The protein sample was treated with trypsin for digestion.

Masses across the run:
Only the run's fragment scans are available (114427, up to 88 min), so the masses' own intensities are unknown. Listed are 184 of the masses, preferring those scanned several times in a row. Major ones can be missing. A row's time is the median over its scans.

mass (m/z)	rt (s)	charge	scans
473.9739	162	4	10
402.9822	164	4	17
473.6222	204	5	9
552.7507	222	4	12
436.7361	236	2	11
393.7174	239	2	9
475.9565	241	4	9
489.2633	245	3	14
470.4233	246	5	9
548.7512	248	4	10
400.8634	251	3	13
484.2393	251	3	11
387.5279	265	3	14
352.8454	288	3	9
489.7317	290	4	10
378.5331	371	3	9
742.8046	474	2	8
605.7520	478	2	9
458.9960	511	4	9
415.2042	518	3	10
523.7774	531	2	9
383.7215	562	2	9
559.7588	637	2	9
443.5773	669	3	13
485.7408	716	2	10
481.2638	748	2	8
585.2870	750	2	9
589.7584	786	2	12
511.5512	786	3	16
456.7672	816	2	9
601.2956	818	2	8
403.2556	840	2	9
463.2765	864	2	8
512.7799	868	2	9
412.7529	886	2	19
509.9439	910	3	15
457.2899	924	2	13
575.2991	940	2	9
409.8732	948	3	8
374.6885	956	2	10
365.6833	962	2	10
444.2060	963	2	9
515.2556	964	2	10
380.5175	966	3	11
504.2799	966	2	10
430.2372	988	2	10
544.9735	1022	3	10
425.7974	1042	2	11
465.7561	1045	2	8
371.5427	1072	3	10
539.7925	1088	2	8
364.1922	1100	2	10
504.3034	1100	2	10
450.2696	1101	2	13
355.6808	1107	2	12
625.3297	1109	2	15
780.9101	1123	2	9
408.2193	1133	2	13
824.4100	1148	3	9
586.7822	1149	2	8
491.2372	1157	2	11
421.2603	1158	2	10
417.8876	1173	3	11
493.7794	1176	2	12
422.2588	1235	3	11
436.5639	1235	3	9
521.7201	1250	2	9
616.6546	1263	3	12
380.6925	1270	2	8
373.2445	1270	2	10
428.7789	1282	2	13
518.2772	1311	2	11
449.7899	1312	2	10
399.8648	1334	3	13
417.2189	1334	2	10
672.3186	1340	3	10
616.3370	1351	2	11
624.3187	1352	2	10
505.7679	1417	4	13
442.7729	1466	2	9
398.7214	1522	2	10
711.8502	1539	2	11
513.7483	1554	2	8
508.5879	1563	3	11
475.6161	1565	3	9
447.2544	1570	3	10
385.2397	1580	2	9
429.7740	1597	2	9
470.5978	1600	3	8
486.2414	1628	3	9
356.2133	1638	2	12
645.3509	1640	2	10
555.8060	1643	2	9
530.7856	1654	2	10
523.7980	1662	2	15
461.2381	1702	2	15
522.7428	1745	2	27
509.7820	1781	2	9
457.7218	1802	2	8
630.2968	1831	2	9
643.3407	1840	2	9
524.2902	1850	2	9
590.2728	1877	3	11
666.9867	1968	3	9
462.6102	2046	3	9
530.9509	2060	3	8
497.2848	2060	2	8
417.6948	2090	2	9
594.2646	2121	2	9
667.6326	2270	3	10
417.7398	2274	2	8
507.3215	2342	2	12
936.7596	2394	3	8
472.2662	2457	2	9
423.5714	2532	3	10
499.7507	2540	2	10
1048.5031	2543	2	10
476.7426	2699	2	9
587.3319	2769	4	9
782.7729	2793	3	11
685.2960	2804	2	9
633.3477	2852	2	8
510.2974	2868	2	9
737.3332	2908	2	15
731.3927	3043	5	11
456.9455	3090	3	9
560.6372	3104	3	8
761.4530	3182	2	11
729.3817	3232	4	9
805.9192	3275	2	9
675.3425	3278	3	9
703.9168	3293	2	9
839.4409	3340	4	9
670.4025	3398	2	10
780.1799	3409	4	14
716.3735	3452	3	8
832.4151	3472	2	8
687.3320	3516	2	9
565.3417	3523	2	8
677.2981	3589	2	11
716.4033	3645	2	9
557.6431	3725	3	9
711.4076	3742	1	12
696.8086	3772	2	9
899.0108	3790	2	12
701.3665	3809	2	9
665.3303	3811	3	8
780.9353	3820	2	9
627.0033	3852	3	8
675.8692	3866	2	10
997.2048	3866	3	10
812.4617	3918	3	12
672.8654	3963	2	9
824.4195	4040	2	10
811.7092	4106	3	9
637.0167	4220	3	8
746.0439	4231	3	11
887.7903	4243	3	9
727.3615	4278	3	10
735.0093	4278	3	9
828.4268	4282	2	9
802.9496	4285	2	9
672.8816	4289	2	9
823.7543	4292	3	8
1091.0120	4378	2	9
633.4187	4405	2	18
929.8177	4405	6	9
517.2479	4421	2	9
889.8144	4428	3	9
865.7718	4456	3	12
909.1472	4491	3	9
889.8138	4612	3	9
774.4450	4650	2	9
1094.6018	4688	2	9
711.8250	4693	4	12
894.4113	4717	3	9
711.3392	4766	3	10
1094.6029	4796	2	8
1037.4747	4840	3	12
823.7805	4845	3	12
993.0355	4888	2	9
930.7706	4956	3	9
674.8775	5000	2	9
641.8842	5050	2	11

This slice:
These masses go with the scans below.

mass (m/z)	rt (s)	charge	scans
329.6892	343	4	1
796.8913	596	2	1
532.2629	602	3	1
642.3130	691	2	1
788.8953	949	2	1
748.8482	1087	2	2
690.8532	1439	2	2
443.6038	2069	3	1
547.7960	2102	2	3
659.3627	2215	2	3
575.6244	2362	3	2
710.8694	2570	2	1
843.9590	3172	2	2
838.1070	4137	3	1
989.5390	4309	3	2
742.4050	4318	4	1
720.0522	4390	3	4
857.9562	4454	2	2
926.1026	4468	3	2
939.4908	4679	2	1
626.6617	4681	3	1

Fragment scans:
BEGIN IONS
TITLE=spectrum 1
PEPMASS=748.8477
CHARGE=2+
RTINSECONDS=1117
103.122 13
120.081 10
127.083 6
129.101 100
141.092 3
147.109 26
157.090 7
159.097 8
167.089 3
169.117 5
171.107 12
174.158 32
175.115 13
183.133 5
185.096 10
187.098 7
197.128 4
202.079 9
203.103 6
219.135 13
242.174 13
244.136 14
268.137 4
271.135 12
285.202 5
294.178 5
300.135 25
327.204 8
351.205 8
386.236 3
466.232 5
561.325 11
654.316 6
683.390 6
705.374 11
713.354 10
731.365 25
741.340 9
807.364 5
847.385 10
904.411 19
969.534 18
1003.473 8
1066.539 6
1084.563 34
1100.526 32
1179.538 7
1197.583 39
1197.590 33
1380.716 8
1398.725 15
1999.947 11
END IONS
Interpretation: PSDPPVYSTSN[Deamidated]GFK
Confidence: 98%
Labelled peaks: 120.08: F immonium, 129.10: y(1)-H2O, 294.18: y(2), 351.21: y(3), 466.23: y(4), 654.32: y(6), 741.34: y(7), 904.41: y(8), 1003.47: y(9), 1100.53: y(10), 1197.58: y(11)

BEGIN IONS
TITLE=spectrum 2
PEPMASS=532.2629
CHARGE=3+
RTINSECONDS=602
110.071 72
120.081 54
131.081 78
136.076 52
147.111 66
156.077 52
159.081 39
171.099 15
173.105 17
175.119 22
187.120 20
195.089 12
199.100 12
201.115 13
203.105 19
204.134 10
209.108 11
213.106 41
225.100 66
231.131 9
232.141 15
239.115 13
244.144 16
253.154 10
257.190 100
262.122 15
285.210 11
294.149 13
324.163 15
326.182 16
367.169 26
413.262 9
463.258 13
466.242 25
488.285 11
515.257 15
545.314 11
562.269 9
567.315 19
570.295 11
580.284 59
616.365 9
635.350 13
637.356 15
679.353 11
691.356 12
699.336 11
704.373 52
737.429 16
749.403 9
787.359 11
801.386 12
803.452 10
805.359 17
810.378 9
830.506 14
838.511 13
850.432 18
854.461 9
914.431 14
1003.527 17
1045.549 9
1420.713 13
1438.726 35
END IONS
Interpretation: HTGAVNVSQEYLM[Oxidation]K as its M+2 isotope
Confidence: 99%
Labelled peaks: 110.07: H immonium, 136.08: Y immonium, 147.11: y(1), 239.12: b(2), 294.15: y(2), 367.17: b(4), 466.24: b(5), 562.27: b(6)-H2O, 570.30: y(4), 580.28: b(6), 679.35: b(7), 699.34: y(5), 810.38: y(6)-NH3, 850.43: y(7)-CH4SO, 914.43: y(7)

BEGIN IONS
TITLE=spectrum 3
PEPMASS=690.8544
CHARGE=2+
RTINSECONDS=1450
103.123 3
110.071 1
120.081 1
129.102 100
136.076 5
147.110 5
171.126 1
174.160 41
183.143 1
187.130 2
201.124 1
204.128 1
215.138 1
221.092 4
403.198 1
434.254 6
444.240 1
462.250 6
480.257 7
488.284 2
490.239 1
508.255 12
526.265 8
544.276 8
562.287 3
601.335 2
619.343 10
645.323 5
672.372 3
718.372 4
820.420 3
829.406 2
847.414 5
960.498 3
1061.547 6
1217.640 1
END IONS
Interpretation: YGVTLETEGNLGK
Confidence: 99%
Labelled peaks: 129.10: y(1)-H2O, 136.08: Y immonium, 221.09: b(2), 403.20: b(4)-H2O, 488.28: y(5), 645.32: b(6)-H2O, 718.37: y(7), 829.41: y(8)-H2O, 847.41: y(8), 960.50: y(9), 1061.55: y(10), 1217.64: y(12)

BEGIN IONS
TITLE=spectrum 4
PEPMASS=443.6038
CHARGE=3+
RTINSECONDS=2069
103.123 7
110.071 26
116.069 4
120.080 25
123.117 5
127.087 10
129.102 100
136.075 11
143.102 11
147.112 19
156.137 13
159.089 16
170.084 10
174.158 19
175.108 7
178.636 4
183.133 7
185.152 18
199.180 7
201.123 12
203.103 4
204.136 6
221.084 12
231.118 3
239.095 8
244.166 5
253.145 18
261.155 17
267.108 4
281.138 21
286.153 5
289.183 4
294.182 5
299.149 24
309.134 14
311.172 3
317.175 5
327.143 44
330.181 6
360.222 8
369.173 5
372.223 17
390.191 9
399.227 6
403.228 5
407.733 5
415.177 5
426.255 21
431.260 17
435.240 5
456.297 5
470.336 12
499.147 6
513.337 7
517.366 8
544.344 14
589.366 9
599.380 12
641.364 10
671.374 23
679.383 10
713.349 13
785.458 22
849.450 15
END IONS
Interpretation: KLSDGGLLIAVGGK as its M+1 isotope
Confidence: 90%
Labelled peaks: 129.10: y(1)-H2O, 147.11: y(1), 204.14: y(2), 261.16: y(3), 360.22: y(4), 431.26: y(5), 544.34: y(6), 671.37: b(7)

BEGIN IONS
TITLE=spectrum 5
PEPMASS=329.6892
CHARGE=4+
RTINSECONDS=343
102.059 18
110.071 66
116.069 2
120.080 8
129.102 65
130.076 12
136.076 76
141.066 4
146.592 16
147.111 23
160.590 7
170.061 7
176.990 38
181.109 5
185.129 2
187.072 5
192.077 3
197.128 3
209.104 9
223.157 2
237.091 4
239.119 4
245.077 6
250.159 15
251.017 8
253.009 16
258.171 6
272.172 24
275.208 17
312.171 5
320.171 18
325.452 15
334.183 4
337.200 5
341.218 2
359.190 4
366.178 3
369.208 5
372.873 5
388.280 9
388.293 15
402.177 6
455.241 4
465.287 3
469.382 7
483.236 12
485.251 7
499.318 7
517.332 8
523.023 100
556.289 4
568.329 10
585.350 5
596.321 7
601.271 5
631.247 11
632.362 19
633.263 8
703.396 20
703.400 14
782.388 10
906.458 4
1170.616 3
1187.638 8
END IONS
Interpretation: KAHYLADELKK
Confidence: 99%
Labelled peaks: 110.07: H immonium, 129.10: y(1)-H2O, 136.08: Y immonium, 147.11: y(1), 160.59: b(3)-NH3 2+, 275.21: y(2), 320.17: b(3)-NH3, 334.18: b(6)-NH3 2+, 337.20: b(3), 372.87: y(9) 3+, 388.29: y(3), 483.24: b(4)-NH3, 485.25: int AHYL, 499.32: y(4)-H2O, 517.33: y(4), 596.32: b(5)-NH3, 632.36: y(5), 703.40: y(6), 782.39: b(7)-NH3, 1170.62: y(10)-NH3, 1187.64: y(10)

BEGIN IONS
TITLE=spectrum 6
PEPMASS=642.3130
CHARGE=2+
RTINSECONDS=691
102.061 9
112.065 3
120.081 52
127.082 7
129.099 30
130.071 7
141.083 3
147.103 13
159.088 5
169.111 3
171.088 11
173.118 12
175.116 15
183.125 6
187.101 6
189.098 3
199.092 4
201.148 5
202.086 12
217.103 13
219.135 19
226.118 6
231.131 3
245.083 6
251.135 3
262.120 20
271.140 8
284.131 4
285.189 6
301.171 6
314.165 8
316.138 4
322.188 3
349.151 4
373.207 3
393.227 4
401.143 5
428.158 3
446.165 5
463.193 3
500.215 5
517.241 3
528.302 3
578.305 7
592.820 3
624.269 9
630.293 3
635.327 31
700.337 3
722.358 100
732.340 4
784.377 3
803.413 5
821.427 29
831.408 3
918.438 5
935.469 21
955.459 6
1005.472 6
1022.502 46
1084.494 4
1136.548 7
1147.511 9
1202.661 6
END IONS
Interpretation: FNSNVSGGQAFR
Confidence: 99%
Labelled peaks: 120.08: F immonium, 262.12: b(2), 322.19: y(2), 349.15: b(3), 393.23: y(3), 446.17: b(4)-NH3, 463.19: b(4), 578.31: y(5), 635.33: y(6), 722.36: y(7), 803.41: y(8)-H2O, 821.43: y(8), 918.44: y(9)-NH3, 935.47: y(9), 1005.47: y(10)-NH3, 1022.50: y(10), 1136.55: y(11)

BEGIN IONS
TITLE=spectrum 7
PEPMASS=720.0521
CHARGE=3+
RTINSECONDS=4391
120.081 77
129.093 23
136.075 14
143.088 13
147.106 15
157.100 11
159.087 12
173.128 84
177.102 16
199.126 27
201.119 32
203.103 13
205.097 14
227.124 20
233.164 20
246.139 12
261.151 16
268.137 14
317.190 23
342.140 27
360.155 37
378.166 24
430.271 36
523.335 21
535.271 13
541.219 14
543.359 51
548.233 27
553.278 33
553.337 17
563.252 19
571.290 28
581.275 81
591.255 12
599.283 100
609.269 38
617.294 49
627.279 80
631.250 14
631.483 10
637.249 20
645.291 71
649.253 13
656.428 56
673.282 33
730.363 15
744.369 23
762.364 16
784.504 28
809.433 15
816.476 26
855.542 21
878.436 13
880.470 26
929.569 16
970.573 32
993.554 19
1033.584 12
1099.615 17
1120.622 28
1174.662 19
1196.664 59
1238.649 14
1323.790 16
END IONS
Interpretation: SLPSTFDLTPEDAQLLLAAR
Confidence: 90%
Labelled peaks: 120.08: F immonium, 173.13: a(2), 317.19: y(3), 430.27: y(4), 543.36: y(5), 548.23: int PSTFD, 784.50: y(7), 855.54: y(8), 970.57: y(9), 1099.62: y(10), 1196.66: y(11)

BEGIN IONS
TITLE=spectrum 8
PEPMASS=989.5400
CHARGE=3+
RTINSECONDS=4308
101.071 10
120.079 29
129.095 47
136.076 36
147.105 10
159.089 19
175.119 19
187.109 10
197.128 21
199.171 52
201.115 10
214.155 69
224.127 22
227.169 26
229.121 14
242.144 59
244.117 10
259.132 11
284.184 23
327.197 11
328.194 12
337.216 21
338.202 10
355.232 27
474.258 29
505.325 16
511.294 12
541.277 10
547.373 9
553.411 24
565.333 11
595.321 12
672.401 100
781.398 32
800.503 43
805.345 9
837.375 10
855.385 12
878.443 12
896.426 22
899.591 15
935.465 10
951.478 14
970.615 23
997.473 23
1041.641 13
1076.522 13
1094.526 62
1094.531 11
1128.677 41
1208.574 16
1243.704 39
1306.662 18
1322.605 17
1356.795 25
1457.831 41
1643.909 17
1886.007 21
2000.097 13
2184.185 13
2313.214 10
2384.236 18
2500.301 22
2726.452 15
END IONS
Interpretation: QIIIDAENALNQWTLDSAAVKPSLSIR
Confidence: 99%
Labelled peaks: 101.07: a(1), 159.09: W immonium, 175.12: y(1), 214.16: a(2), 328.19: y(6)-NH3 2+, 338.20: b(3)-NH3, 355.23: b(3), 565.33: b(5)-H2O, 672.40: y(6), 800.50: y(7), 951.48: b(9)-NH3, 970.62: y(9), 1041.64: y(10), 1128.68: y(11), 1243.70: y(12), 1306.66: y(24) 2+, 1356.80: y(13), 1457.83: y(14), 1643.91: y(15), 1886.01: y(17), 2184.19: y(20), 2313.21: y(21), 2384.24: y(22)

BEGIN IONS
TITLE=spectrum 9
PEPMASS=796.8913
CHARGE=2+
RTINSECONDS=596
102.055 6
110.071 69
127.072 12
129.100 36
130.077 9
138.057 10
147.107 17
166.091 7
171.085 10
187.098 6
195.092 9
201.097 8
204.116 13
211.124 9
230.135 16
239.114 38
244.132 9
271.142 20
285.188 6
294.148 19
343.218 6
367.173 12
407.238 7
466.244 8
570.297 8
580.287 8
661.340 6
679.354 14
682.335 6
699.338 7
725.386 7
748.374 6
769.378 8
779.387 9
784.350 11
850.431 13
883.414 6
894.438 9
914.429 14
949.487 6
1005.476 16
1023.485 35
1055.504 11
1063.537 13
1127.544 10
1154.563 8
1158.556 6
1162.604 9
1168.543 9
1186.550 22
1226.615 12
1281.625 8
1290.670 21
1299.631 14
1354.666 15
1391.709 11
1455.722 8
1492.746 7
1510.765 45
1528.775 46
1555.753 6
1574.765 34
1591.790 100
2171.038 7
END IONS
Interpretation: HTGAVNVSQEYLM[Oxidation]K
Confidence: 99%
Labelled peaks: 102.06: E immonium, 110.07: H immonium, 239.11: b(2), 294.15: y(2), 367.17: b(4), 407.24: y(3), 466.24: b(5), 570.30: y(4), 580.29: b(6), 661.34: b(7)-H2O, 679.35: b(7), 699.34: y(5), 748.37: b(8)-H2O, 850.43: y(7)-CH4SO, 894.44: b(9), 914.43: y(7), 1005.48: b(10)-H2O, 1023.49: b(10), 1063.54: y(9)-CH4SO, 1127.54: y(9), 1158.56: a(11), 1168.54: b(11)-H2O, 1186.55: b(11), 1226.62: y(10), 1281.63: b(12)-H2O, 1290.67: y(12)-CH4SO, 1299.63: b(12), 1354.67: y(12), 1455.72: y(13)

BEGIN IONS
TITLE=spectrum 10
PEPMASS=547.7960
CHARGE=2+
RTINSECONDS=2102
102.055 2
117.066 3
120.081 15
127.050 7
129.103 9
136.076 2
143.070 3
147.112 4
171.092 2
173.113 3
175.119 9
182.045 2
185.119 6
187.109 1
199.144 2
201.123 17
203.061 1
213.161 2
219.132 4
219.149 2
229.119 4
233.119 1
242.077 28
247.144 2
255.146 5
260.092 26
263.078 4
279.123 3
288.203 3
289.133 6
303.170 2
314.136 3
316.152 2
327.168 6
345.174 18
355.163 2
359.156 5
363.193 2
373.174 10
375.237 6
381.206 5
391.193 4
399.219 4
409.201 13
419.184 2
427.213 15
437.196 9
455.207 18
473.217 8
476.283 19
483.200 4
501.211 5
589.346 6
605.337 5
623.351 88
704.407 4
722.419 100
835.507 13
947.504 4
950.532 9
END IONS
Interpretation: GSDIVFTSIR
Confidence: 99%
Labelled peaks: 117.07: a(2), 120.08: F immonium, 127.05: b(2)-H2O, 175.12: y(1), 201.12: int SI, 213.16: int IV, 219.15: int VF-CO, 229.12: int DI, 242.08: b(3)-H2O, 247.14: int VF, 260.09: b(3), 288.20: y(2), 303.17: y(5)-H2O 2+, 316.15: int SDI, 355.16: b(4)-H2O, 373.17: b(4), 375.24: y(3), 476.28: y(4), 605.34: y(5)-H2O, 623.35: y(5), 704.41: y(6)-H2O, 722.42: y(6), 835.51: y(7), 950.53: y(8)

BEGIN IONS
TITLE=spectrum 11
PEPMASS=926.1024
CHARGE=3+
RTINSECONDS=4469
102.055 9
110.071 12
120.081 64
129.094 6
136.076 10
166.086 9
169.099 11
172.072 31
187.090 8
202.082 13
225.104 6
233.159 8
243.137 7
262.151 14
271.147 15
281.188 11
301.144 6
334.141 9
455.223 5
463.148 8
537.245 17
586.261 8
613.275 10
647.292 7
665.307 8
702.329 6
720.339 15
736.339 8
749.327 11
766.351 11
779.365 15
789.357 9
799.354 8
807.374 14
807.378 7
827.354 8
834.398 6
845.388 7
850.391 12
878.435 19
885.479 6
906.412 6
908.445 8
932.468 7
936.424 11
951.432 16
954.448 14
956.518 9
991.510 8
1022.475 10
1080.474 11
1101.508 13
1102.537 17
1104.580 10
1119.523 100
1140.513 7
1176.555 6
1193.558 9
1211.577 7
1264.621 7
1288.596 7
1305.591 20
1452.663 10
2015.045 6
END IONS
Interpretation: GNVFANYSTGSILFGEPATNAQHSFF
Confidence: 99%
Labelled peaks: 102.06: E immonium, 110.07: H immonium, 120.08: F immonium, 136.08: Y immonium, 166.09: y(1), 169.10: int PA, 172.07: b(2), 334.14: int FGE, 537.25: y(4), 586.26: b(6)-NH3, 647.29: y(5)-H2O, 665.31: y(5), 736.34: y(6), 749.33: b(7)-NH3, 766.35: b(7), 850.39: y(7), 936.42: b(9)-H2O, 951.43: y(8), 954.45: b(9), 1022.48: y(9), 1080.47: b(11)-H2O, 1101.51: y(10)-H2O, 1119.52: y(10), 1193.56: b(12)-H2O, 1211.58: b(12), 1305.59: y(12), 1452.66: y(13)

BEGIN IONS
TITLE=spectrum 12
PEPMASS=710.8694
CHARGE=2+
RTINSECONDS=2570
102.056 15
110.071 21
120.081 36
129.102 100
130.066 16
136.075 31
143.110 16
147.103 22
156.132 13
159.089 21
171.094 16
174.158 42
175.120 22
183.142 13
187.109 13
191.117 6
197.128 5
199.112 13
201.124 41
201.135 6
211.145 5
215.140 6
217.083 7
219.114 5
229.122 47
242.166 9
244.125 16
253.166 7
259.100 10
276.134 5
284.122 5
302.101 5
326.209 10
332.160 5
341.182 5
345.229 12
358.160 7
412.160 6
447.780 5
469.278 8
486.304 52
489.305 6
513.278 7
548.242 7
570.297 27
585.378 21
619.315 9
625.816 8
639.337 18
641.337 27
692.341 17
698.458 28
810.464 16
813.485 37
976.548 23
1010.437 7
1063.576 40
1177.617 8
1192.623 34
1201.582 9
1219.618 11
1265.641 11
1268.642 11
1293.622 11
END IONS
Interpretation: VEESYDLVPTLR
Confidence: 99%
Labelled peaks: 102.06: E immonium, 136.08: Y immonium, 175.12: y(1), 201.12: a(2), 229.12: b(2), 358.16: b(3), 469.28: y(4)-NH3, 486.30: y(4), 585.38: y(5), 698.46: y(6), 813.49: y(7), 976.55: y(8), 1063.58: y(9), 1192.62: y(10)

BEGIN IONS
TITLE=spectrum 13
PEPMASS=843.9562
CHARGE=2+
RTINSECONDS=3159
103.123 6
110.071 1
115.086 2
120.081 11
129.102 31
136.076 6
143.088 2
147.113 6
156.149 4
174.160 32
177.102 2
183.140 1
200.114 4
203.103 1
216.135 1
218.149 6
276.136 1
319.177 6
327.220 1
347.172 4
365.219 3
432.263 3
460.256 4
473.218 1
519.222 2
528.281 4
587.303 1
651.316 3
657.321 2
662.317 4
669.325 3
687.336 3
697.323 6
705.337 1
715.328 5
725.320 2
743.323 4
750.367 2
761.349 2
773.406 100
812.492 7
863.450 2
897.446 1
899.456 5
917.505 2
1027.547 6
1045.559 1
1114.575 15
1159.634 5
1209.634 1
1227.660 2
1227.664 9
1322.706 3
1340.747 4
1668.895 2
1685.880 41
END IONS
Interpretation: AAGFLLSKELEYFAK
Confidence: 99%
Labelled peaks: 115.09: a(2), 120.08: F immonium, 129.10: y(1)-H2O, 136.08: Y immonium, 147.11: y(1), 218.15: y(2), 276.14: int AGF, 319.18: a(4), 347.17: b(4), 365.22: y(3), 432.26: a(5), 460.26: b(5), 528.28: y(4), 657.32: y(5), 899.46: y(7), 917.51: b(9), 1027.55: y(8), 1114.58: y(9), 1159.63: b(11), 1227.66: y(10), 1322.71: b(12), 1340.75: y(11)

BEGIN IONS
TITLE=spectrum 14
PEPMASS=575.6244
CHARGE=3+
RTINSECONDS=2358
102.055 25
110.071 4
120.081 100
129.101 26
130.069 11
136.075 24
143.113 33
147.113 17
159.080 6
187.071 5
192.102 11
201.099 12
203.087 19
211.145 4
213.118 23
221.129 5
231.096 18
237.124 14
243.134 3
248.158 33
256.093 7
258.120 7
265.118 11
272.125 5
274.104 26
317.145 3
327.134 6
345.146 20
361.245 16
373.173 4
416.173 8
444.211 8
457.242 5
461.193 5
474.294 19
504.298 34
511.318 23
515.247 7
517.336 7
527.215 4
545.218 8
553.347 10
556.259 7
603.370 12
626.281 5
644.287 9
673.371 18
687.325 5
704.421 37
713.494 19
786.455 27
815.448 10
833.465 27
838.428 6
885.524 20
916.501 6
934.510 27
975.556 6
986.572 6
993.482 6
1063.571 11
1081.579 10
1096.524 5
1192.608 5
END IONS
Interpretation: VASDAAEFTETELITK
Confidence: 99%
Labelled peaks: 102.06: E immonium, 120.08: F immonium, 129.10: y(1)-H2O, 147.11: y(1), 248.16: y(2), 256.09: int ASD-H2O, 272.13: int AAE, 274.10: int ASD, 361.25: y(3), 373.17: b(4), 444.21: b(5), 515.25: b(6), 603.37: y(5), 626.28: b(7)-H2O, 644.29: b(7), 704.42: y(6), 815.45: y(7)-H2O, 833.47: y(7), 916.50: y(8)-H2O, 934.51: y(8), 1063.57: y(9)-H2O, 1081.58: y(9), 1192.61: y(10)-H2O

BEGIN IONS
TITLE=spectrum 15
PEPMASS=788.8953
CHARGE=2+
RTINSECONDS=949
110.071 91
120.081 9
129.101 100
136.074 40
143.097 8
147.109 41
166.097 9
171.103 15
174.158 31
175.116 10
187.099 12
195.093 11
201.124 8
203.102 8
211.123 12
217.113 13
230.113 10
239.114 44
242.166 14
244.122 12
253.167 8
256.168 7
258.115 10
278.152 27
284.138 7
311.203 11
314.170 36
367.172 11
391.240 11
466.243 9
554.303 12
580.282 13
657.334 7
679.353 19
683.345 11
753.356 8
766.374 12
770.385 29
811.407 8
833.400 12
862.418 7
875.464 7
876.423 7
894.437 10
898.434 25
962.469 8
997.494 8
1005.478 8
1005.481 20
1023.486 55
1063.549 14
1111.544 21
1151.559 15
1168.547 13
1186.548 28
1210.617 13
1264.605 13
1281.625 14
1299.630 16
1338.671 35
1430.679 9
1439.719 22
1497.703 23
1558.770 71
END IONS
Against scan 9, the neutral mass is about 15.99 Da lighter. Shared peaks include that scan's b(4), b(5), b(6), b(7), b(9), b(10), b(11) and b(12). Shifted by that mass: scan 9's y(2) to 278.15, y(3) to 391.24, y(4) to 554.30, y(5) to 683.35, y(7) to 898.43.
Interpretation: HTGAVNVSQEYLMK
Confidence: 99%
Labelled peaks: 110.07: H immonium, 129.10: y(1)-H2O, 136.07: Y immonium, 211.12: a(2), 230.11: int TGA, 239.11: b(2), 278.15: y(2), 367.17: b(4), 391.24: y(3), 466.24: b(5), 554.30: y(4), 580.28: b(6), 679.35: b(7), 683.35: y(5), 766.37: b(8), 811.41: y(6), 876.42: b(9)-H2O, 894.44: b(9), 898.43: y(7), 997.49: y(8), 1005.48: b(10)-H2O, 1023.49: b(10), 1111.54: y(9), 1168.55: b(11)-H2O, 1186.55: b(11), 1210.62: y(10), 1264.61: y(11)-NH3, 1299.63: b(12), 1338.67: y(12), 1430.68: b(13), 1439.72: y(13)

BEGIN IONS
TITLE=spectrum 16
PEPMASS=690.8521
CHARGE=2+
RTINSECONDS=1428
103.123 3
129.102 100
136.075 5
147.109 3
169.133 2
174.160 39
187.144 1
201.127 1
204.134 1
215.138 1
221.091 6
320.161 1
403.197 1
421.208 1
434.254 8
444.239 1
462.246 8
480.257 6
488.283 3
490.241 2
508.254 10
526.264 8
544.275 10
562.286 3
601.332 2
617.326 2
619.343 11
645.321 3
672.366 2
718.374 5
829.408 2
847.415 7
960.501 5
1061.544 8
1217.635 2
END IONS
Same precursor as scan 3 and at about the same time. The peaks in common include scan 3's b(2), y(5), y(7), y(8), y(9), y(10) and y(12).
Interpretation: YGVTLETEGNLGK
Confidence: 99%
Labelled peaks: 129.10: y(1)-H2O, 136.08: Y immonium, 204.13: y(2), 221.09: b(2), 320.16: b(3), 403.20: b(4)-H2O, 421.21: b(4), 488.28: y(5), 617.33: y(6), 645.32: b(6)-H2O, 718.37: y(7), 829.41: y(8)-H2O, 847.42: y(8), 960.50: y(9), 1061.54: y(10), 1217.64: y(12)

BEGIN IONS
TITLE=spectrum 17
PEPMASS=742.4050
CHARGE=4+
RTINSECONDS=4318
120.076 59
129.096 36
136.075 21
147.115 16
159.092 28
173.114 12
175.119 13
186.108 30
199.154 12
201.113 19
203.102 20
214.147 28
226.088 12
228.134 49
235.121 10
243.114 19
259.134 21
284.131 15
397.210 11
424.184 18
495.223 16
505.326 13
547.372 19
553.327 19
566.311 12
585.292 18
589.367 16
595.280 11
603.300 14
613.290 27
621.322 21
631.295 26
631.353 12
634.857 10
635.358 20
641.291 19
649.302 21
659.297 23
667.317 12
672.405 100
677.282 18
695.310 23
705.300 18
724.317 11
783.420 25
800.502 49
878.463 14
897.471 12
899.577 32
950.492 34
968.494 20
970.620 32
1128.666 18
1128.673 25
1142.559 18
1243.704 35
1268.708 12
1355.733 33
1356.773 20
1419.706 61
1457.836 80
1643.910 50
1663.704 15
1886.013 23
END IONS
The same neutral mass as scan 8, at another charge and at about the same time. Recurring here: scan 8's y(7), y(9), y(11), y(12), y(13), y(14), y(15) and y(17).
Interpretation: QIIIDAENALNQWTLDSAAVKPSLSIR
Confidence: 99%
Labelled peaks: 159.09: W immonium, 175.12: y(1), 566.31: b(5)-NH3, 672.41: y(6), 783.42: b(7), 800.50: y(7), 897.47: b(8), 899.58: y(8), 950.49: b(9)-H2O, 968.49: b(9), 970.62: y(9), 1128.67: y(11), 1243.70: y(12), 1356.77: y(13), 1457.84: y(14), 1643.91: y(15), 1886.01: y(17)

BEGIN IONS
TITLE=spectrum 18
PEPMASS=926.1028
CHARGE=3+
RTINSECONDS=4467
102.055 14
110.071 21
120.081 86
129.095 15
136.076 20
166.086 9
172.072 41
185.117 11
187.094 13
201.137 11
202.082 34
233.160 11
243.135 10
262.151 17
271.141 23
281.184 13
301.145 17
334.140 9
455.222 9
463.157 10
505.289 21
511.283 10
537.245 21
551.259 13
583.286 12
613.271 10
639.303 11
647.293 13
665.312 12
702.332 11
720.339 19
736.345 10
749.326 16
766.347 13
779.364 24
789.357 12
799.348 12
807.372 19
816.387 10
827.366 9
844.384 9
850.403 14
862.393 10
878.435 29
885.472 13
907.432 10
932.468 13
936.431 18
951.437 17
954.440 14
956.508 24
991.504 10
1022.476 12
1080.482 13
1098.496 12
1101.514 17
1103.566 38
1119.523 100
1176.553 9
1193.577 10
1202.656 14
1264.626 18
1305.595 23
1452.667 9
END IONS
The same precursor as scan 11 and at about the same time. The peaks in common include that scan's y(5), y(6), y(7), y(8), y(9), y(10), y(12) and y(13).
Interpretation: GNVFANYSTGSILFGEPATNAQHSFF
Confidence: 99%
Labelled peaks: 102.06: E immonium, 110.07: H immonium, 120.08: F immonium, 136.08: Y immonium, 166.09: y(1), 172.07: b(2), 271.14: b(3), 334.14: int FGE, 537.25: y(4), 551.26: y(10)-H2O 2+, 583.29: int PATNAQ, 647.29: y(5)-H2O, 665.31: y(5), 736.35: y(6), 749.33: b(7)-NH3, 766.35: b(7), 850.40: y(7), 936.43: b(9)-H2O, 951.44: y(8), 954.44: b(9), 1022.48: y(9), 1080.48: b(11)-H2O, 1098.50: b(11), 1101.51: y(10)-H2O, 1119.52: y(10), 1193.58: b(12)-H2O, 1305.60: y(12), 1452.67: y(13)

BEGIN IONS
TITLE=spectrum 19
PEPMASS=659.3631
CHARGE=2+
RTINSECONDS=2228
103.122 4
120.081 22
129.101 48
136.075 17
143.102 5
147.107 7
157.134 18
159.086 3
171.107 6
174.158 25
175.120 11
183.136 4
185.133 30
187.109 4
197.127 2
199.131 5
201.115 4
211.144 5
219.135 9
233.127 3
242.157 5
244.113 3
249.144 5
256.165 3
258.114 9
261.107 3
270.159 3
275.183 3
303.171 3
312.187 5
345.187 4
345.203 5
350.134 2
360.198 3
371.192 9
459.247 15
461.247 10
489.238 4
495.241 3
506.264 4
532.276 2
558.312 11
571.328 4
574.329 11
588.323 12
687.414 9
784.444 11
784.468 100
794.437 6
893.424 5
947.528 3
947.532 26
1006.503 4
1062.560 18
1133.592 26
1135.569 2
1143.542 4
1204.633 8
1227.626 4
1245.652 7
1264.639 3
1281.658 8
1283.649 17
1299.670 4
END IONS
Interpretation: LAADYPLLTGQR
Confidence: 99%
Labelled peaks: 136.08: Y immonium, 157.13: a(2), 175.12: y(1), 211.14: int PL, 256.17: b(3), 350.13: int ADY, 360.20: y(3), 371.19: b(4), 461.25: y(4), 489.24: int DYPL, 574.33: y(5), 687.41: y(6), 784.47: y(7), 947.53: y(8), 1062.56: y(9), 1133.59: y(10), 1204.63: y(11)

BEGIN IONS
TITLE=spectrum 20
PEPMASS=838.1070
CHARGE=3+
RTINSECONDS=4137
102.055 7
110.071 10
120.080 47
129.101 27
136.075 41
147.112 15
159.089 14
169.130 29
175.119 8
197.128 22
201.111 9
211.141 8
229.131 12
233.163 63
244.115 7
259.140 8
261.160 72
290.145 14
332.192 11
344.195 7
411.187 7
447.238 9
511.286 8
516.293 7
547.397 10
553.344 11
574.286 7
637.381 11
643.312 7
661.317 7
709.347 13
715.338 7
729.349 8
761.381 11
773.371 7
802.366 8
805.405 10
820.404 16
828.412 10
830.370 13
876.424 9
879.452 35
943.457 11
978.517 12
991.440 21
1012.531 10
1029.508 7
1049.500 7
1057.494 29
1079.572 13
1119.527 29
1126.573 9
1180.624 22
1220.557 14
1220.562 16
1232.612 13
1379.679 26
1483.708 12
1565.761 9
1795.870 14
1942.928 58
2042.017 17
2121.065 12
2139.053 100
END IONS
Interpretation: FLIPVFTESVFIKDDSNEVNAK
Confidence: 99%
Labelled peaks: 102.06: E immonium, 120.08: F immonium, 129.10: y(1)-H2O, 147.11: y(1), 197.13: int PV, 233.16: a(2), 261.16: b(2), 332.19: y(3), 344.20: int PVF, 574.29: int PVFTE, 661.32: int PVFTES, 761.38: y(7), 991.44: y(9), 1119.53: y(10), 1126.57: y(20) 2+, 1232.61: y(11), 1379.68: y(12), 1565.76: y(14), 1795.87: y(16), 1942.93: y(17), 2042.02: y(18), 2121.07: y(19)-H2O, 2139.05: y(19)

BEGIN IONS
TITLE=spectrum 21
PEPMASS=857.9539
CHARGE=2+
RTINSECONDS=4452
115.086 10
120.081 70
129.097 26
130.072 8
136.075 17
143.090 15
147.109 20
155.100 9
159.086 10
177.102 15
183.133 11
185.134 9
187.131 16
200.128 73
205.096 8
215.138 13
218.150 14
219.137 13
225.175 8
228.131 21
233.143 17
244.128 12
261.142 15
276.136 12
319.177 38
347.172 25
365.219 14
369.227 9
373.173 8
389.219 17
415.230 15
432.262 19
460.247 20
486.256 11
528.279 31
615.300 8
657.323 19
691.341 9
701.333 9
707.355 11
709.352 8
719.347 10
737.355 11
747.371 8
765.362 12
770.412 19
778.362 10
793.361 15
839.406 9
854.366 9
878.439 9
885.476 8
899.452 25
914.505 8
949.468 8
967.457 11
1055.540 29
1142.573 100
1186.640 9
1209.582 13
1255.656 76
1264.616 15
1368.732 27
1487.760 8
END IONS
Against scan 13, this peptide measures about 28.00 Da heavier. Shared peaks include that scan's b(4), y(2), y(3), y(4), y(5) and y(7). Shifted by that mass: that scan's y(8) to 1055.54, y(9) to 1142.57, y(10) to 1255.66, y(11) to 1368.73.
Interpretation: AAGFLLSK[Formyl]ELEYFAK
Confidence: 90%
Labelled peaks: 115.09: a(2), 120.08: F immonium, 136.08: Y immonium, 177.10: int GF-CO, 205.10: int GF, 218.15: y(2), 244.13: int SK[Formyl], 276.14: int AGF, 319.18: a(4), 347.17: b(4), 365.22: y(3), 373.17: int SK[Formyl]E, 389.22: int AGFL, 486.26: int LSK[Formyl]E, 528.28: y(4), 657.32: y(5), 770.41: y(6), 899.45: y(7), 1055.54: y(8), 1142.57: y(9), 1255.66: y(10), 1368.73: y(11)

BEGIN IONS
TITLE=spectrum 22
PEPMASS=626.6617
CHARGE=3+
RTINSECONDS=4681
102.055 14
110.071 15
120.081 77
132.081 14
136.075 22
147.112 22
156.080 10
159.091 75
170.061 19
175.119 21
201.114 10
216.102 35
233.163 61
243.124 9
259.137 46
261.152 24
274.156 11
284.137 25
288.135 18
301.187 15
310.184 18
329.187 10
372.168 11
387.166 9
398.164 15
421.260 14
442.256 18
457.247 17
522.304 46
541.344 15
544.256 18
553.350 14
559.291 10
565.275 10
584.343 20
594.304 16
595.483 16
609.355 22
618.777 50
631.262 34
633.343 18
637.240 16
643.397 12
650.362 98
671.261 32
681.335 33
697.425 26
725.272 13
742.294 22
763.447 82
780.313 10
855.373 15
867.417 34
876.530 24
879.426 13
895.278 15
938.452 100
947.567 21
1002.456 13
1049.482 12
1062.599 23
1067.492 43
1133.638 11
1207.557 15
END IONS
Interpretation: FLPDANSADALLQTFVR
Confidence: 99%
Labelled peaks: 120.08: F immonium, 175.12: y(1), 233.16: a(2), 398.16: int PDAN, 421.26: y(3), 522.30: y(4), 633.34: y(5)-NH3, 650.36: y(5), 763.45: y(6), 876.53: y(7), 947.57: y(8), 1002.46: b(10), 1062.60: y(9), 1133.64: y(10)

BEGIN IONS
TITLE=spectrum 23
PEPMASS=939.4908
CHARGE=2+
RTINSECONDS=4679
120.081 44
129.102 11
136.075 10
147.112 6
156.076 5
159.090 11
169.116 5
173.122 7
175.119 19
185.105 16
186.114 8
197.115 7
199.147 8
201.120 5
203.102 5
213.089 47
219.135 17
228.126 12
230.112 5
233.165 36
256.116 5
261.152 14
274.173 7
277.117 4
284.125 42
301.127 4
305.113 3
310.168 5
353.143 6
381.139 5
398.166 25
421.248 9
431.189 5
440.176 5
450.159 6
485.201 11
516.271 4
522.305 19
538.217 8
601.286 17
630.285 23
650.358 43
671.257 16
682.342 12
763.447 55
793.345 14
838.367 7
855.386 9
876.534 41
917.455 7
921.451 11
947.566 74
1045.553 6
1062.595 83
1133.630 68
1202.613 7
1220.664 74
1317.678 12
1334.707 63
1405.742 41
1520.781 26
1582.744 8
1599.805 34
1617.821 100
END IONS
Same neutral mass as scan 22, at another charge and at about the same time. The peaks in common include scan 22's y(1), y(4), y(5), y(6), y(7), y(8), y(9) and y(10).
Interpretation: FLPDANSADALLQTFVR
Confidence: 99%
Labelled peaks: 120.08: F immonium, 175.12: y(1), 213.09: int PD, 230.11: int QT, 233.17: a(2), 284.13: int PDA, 398.17: int PDAN, 485.20: int PDANS, 522.31: y(4), 650.36: y(5), 763.45: y(6), 876.53: y(7), 947.57: y(8), 1062.60: y(9), 1133.63: y(10), 1220.66: y(11), 1317.68: y(12)-NH3, 1334.71: y(12), 1405.74: y(13), 1520.78: y(14), 1599.81: y(15)-H2O, 1617.82: y(15)

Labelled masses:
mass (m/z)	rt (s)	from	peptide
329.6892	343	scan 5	KAHYLADELKK
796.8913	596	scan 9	HTGAVNVSQEYLM[Oxidation]K
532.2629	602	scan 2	HTGAVNVSQEYLM[Oxidation]K as its M+2 isotope
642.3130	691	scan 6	FNSNVSGGQAFR
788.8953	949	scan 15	HTGAVNVSQEYLMK
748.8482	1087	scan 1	PSDPPVYSTSN[Deamidated]GFK
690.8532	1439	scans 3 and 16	YGVTLETEGNLGK
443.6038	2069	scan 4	KLSDGGLLIAVGGK as its M+1 isotope
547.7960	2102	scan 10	GSDIVFTSIR
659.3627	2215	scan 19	LAADYPLLTGQR
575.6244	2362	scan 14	VASDAAEFTETELITK
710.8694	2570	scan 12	VEESYDLVPTLR
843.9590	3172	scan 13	AAGFLLSKELEYFAK
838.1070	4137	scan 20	FLIPVFTESVFIKDDSNEVNAK
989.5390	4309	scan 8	QIIIDAENALNQWTLDSAAVKPSLSIR
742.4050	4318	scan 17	QIIIDAENALNQWTLDSAAVKPSLSIR
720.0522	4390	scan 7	SLPSTFDLTPEDAQLLLAAR
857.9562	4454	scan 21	AAGFLLSK[Formyl]ELEYFAK
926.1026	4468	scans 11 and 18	GNVFANYSTGSILFGEPATNAQHSFF
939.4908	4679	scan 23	FLPDANSADALLQTFVR
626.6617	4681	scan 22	FLPDANSADALLQTFVR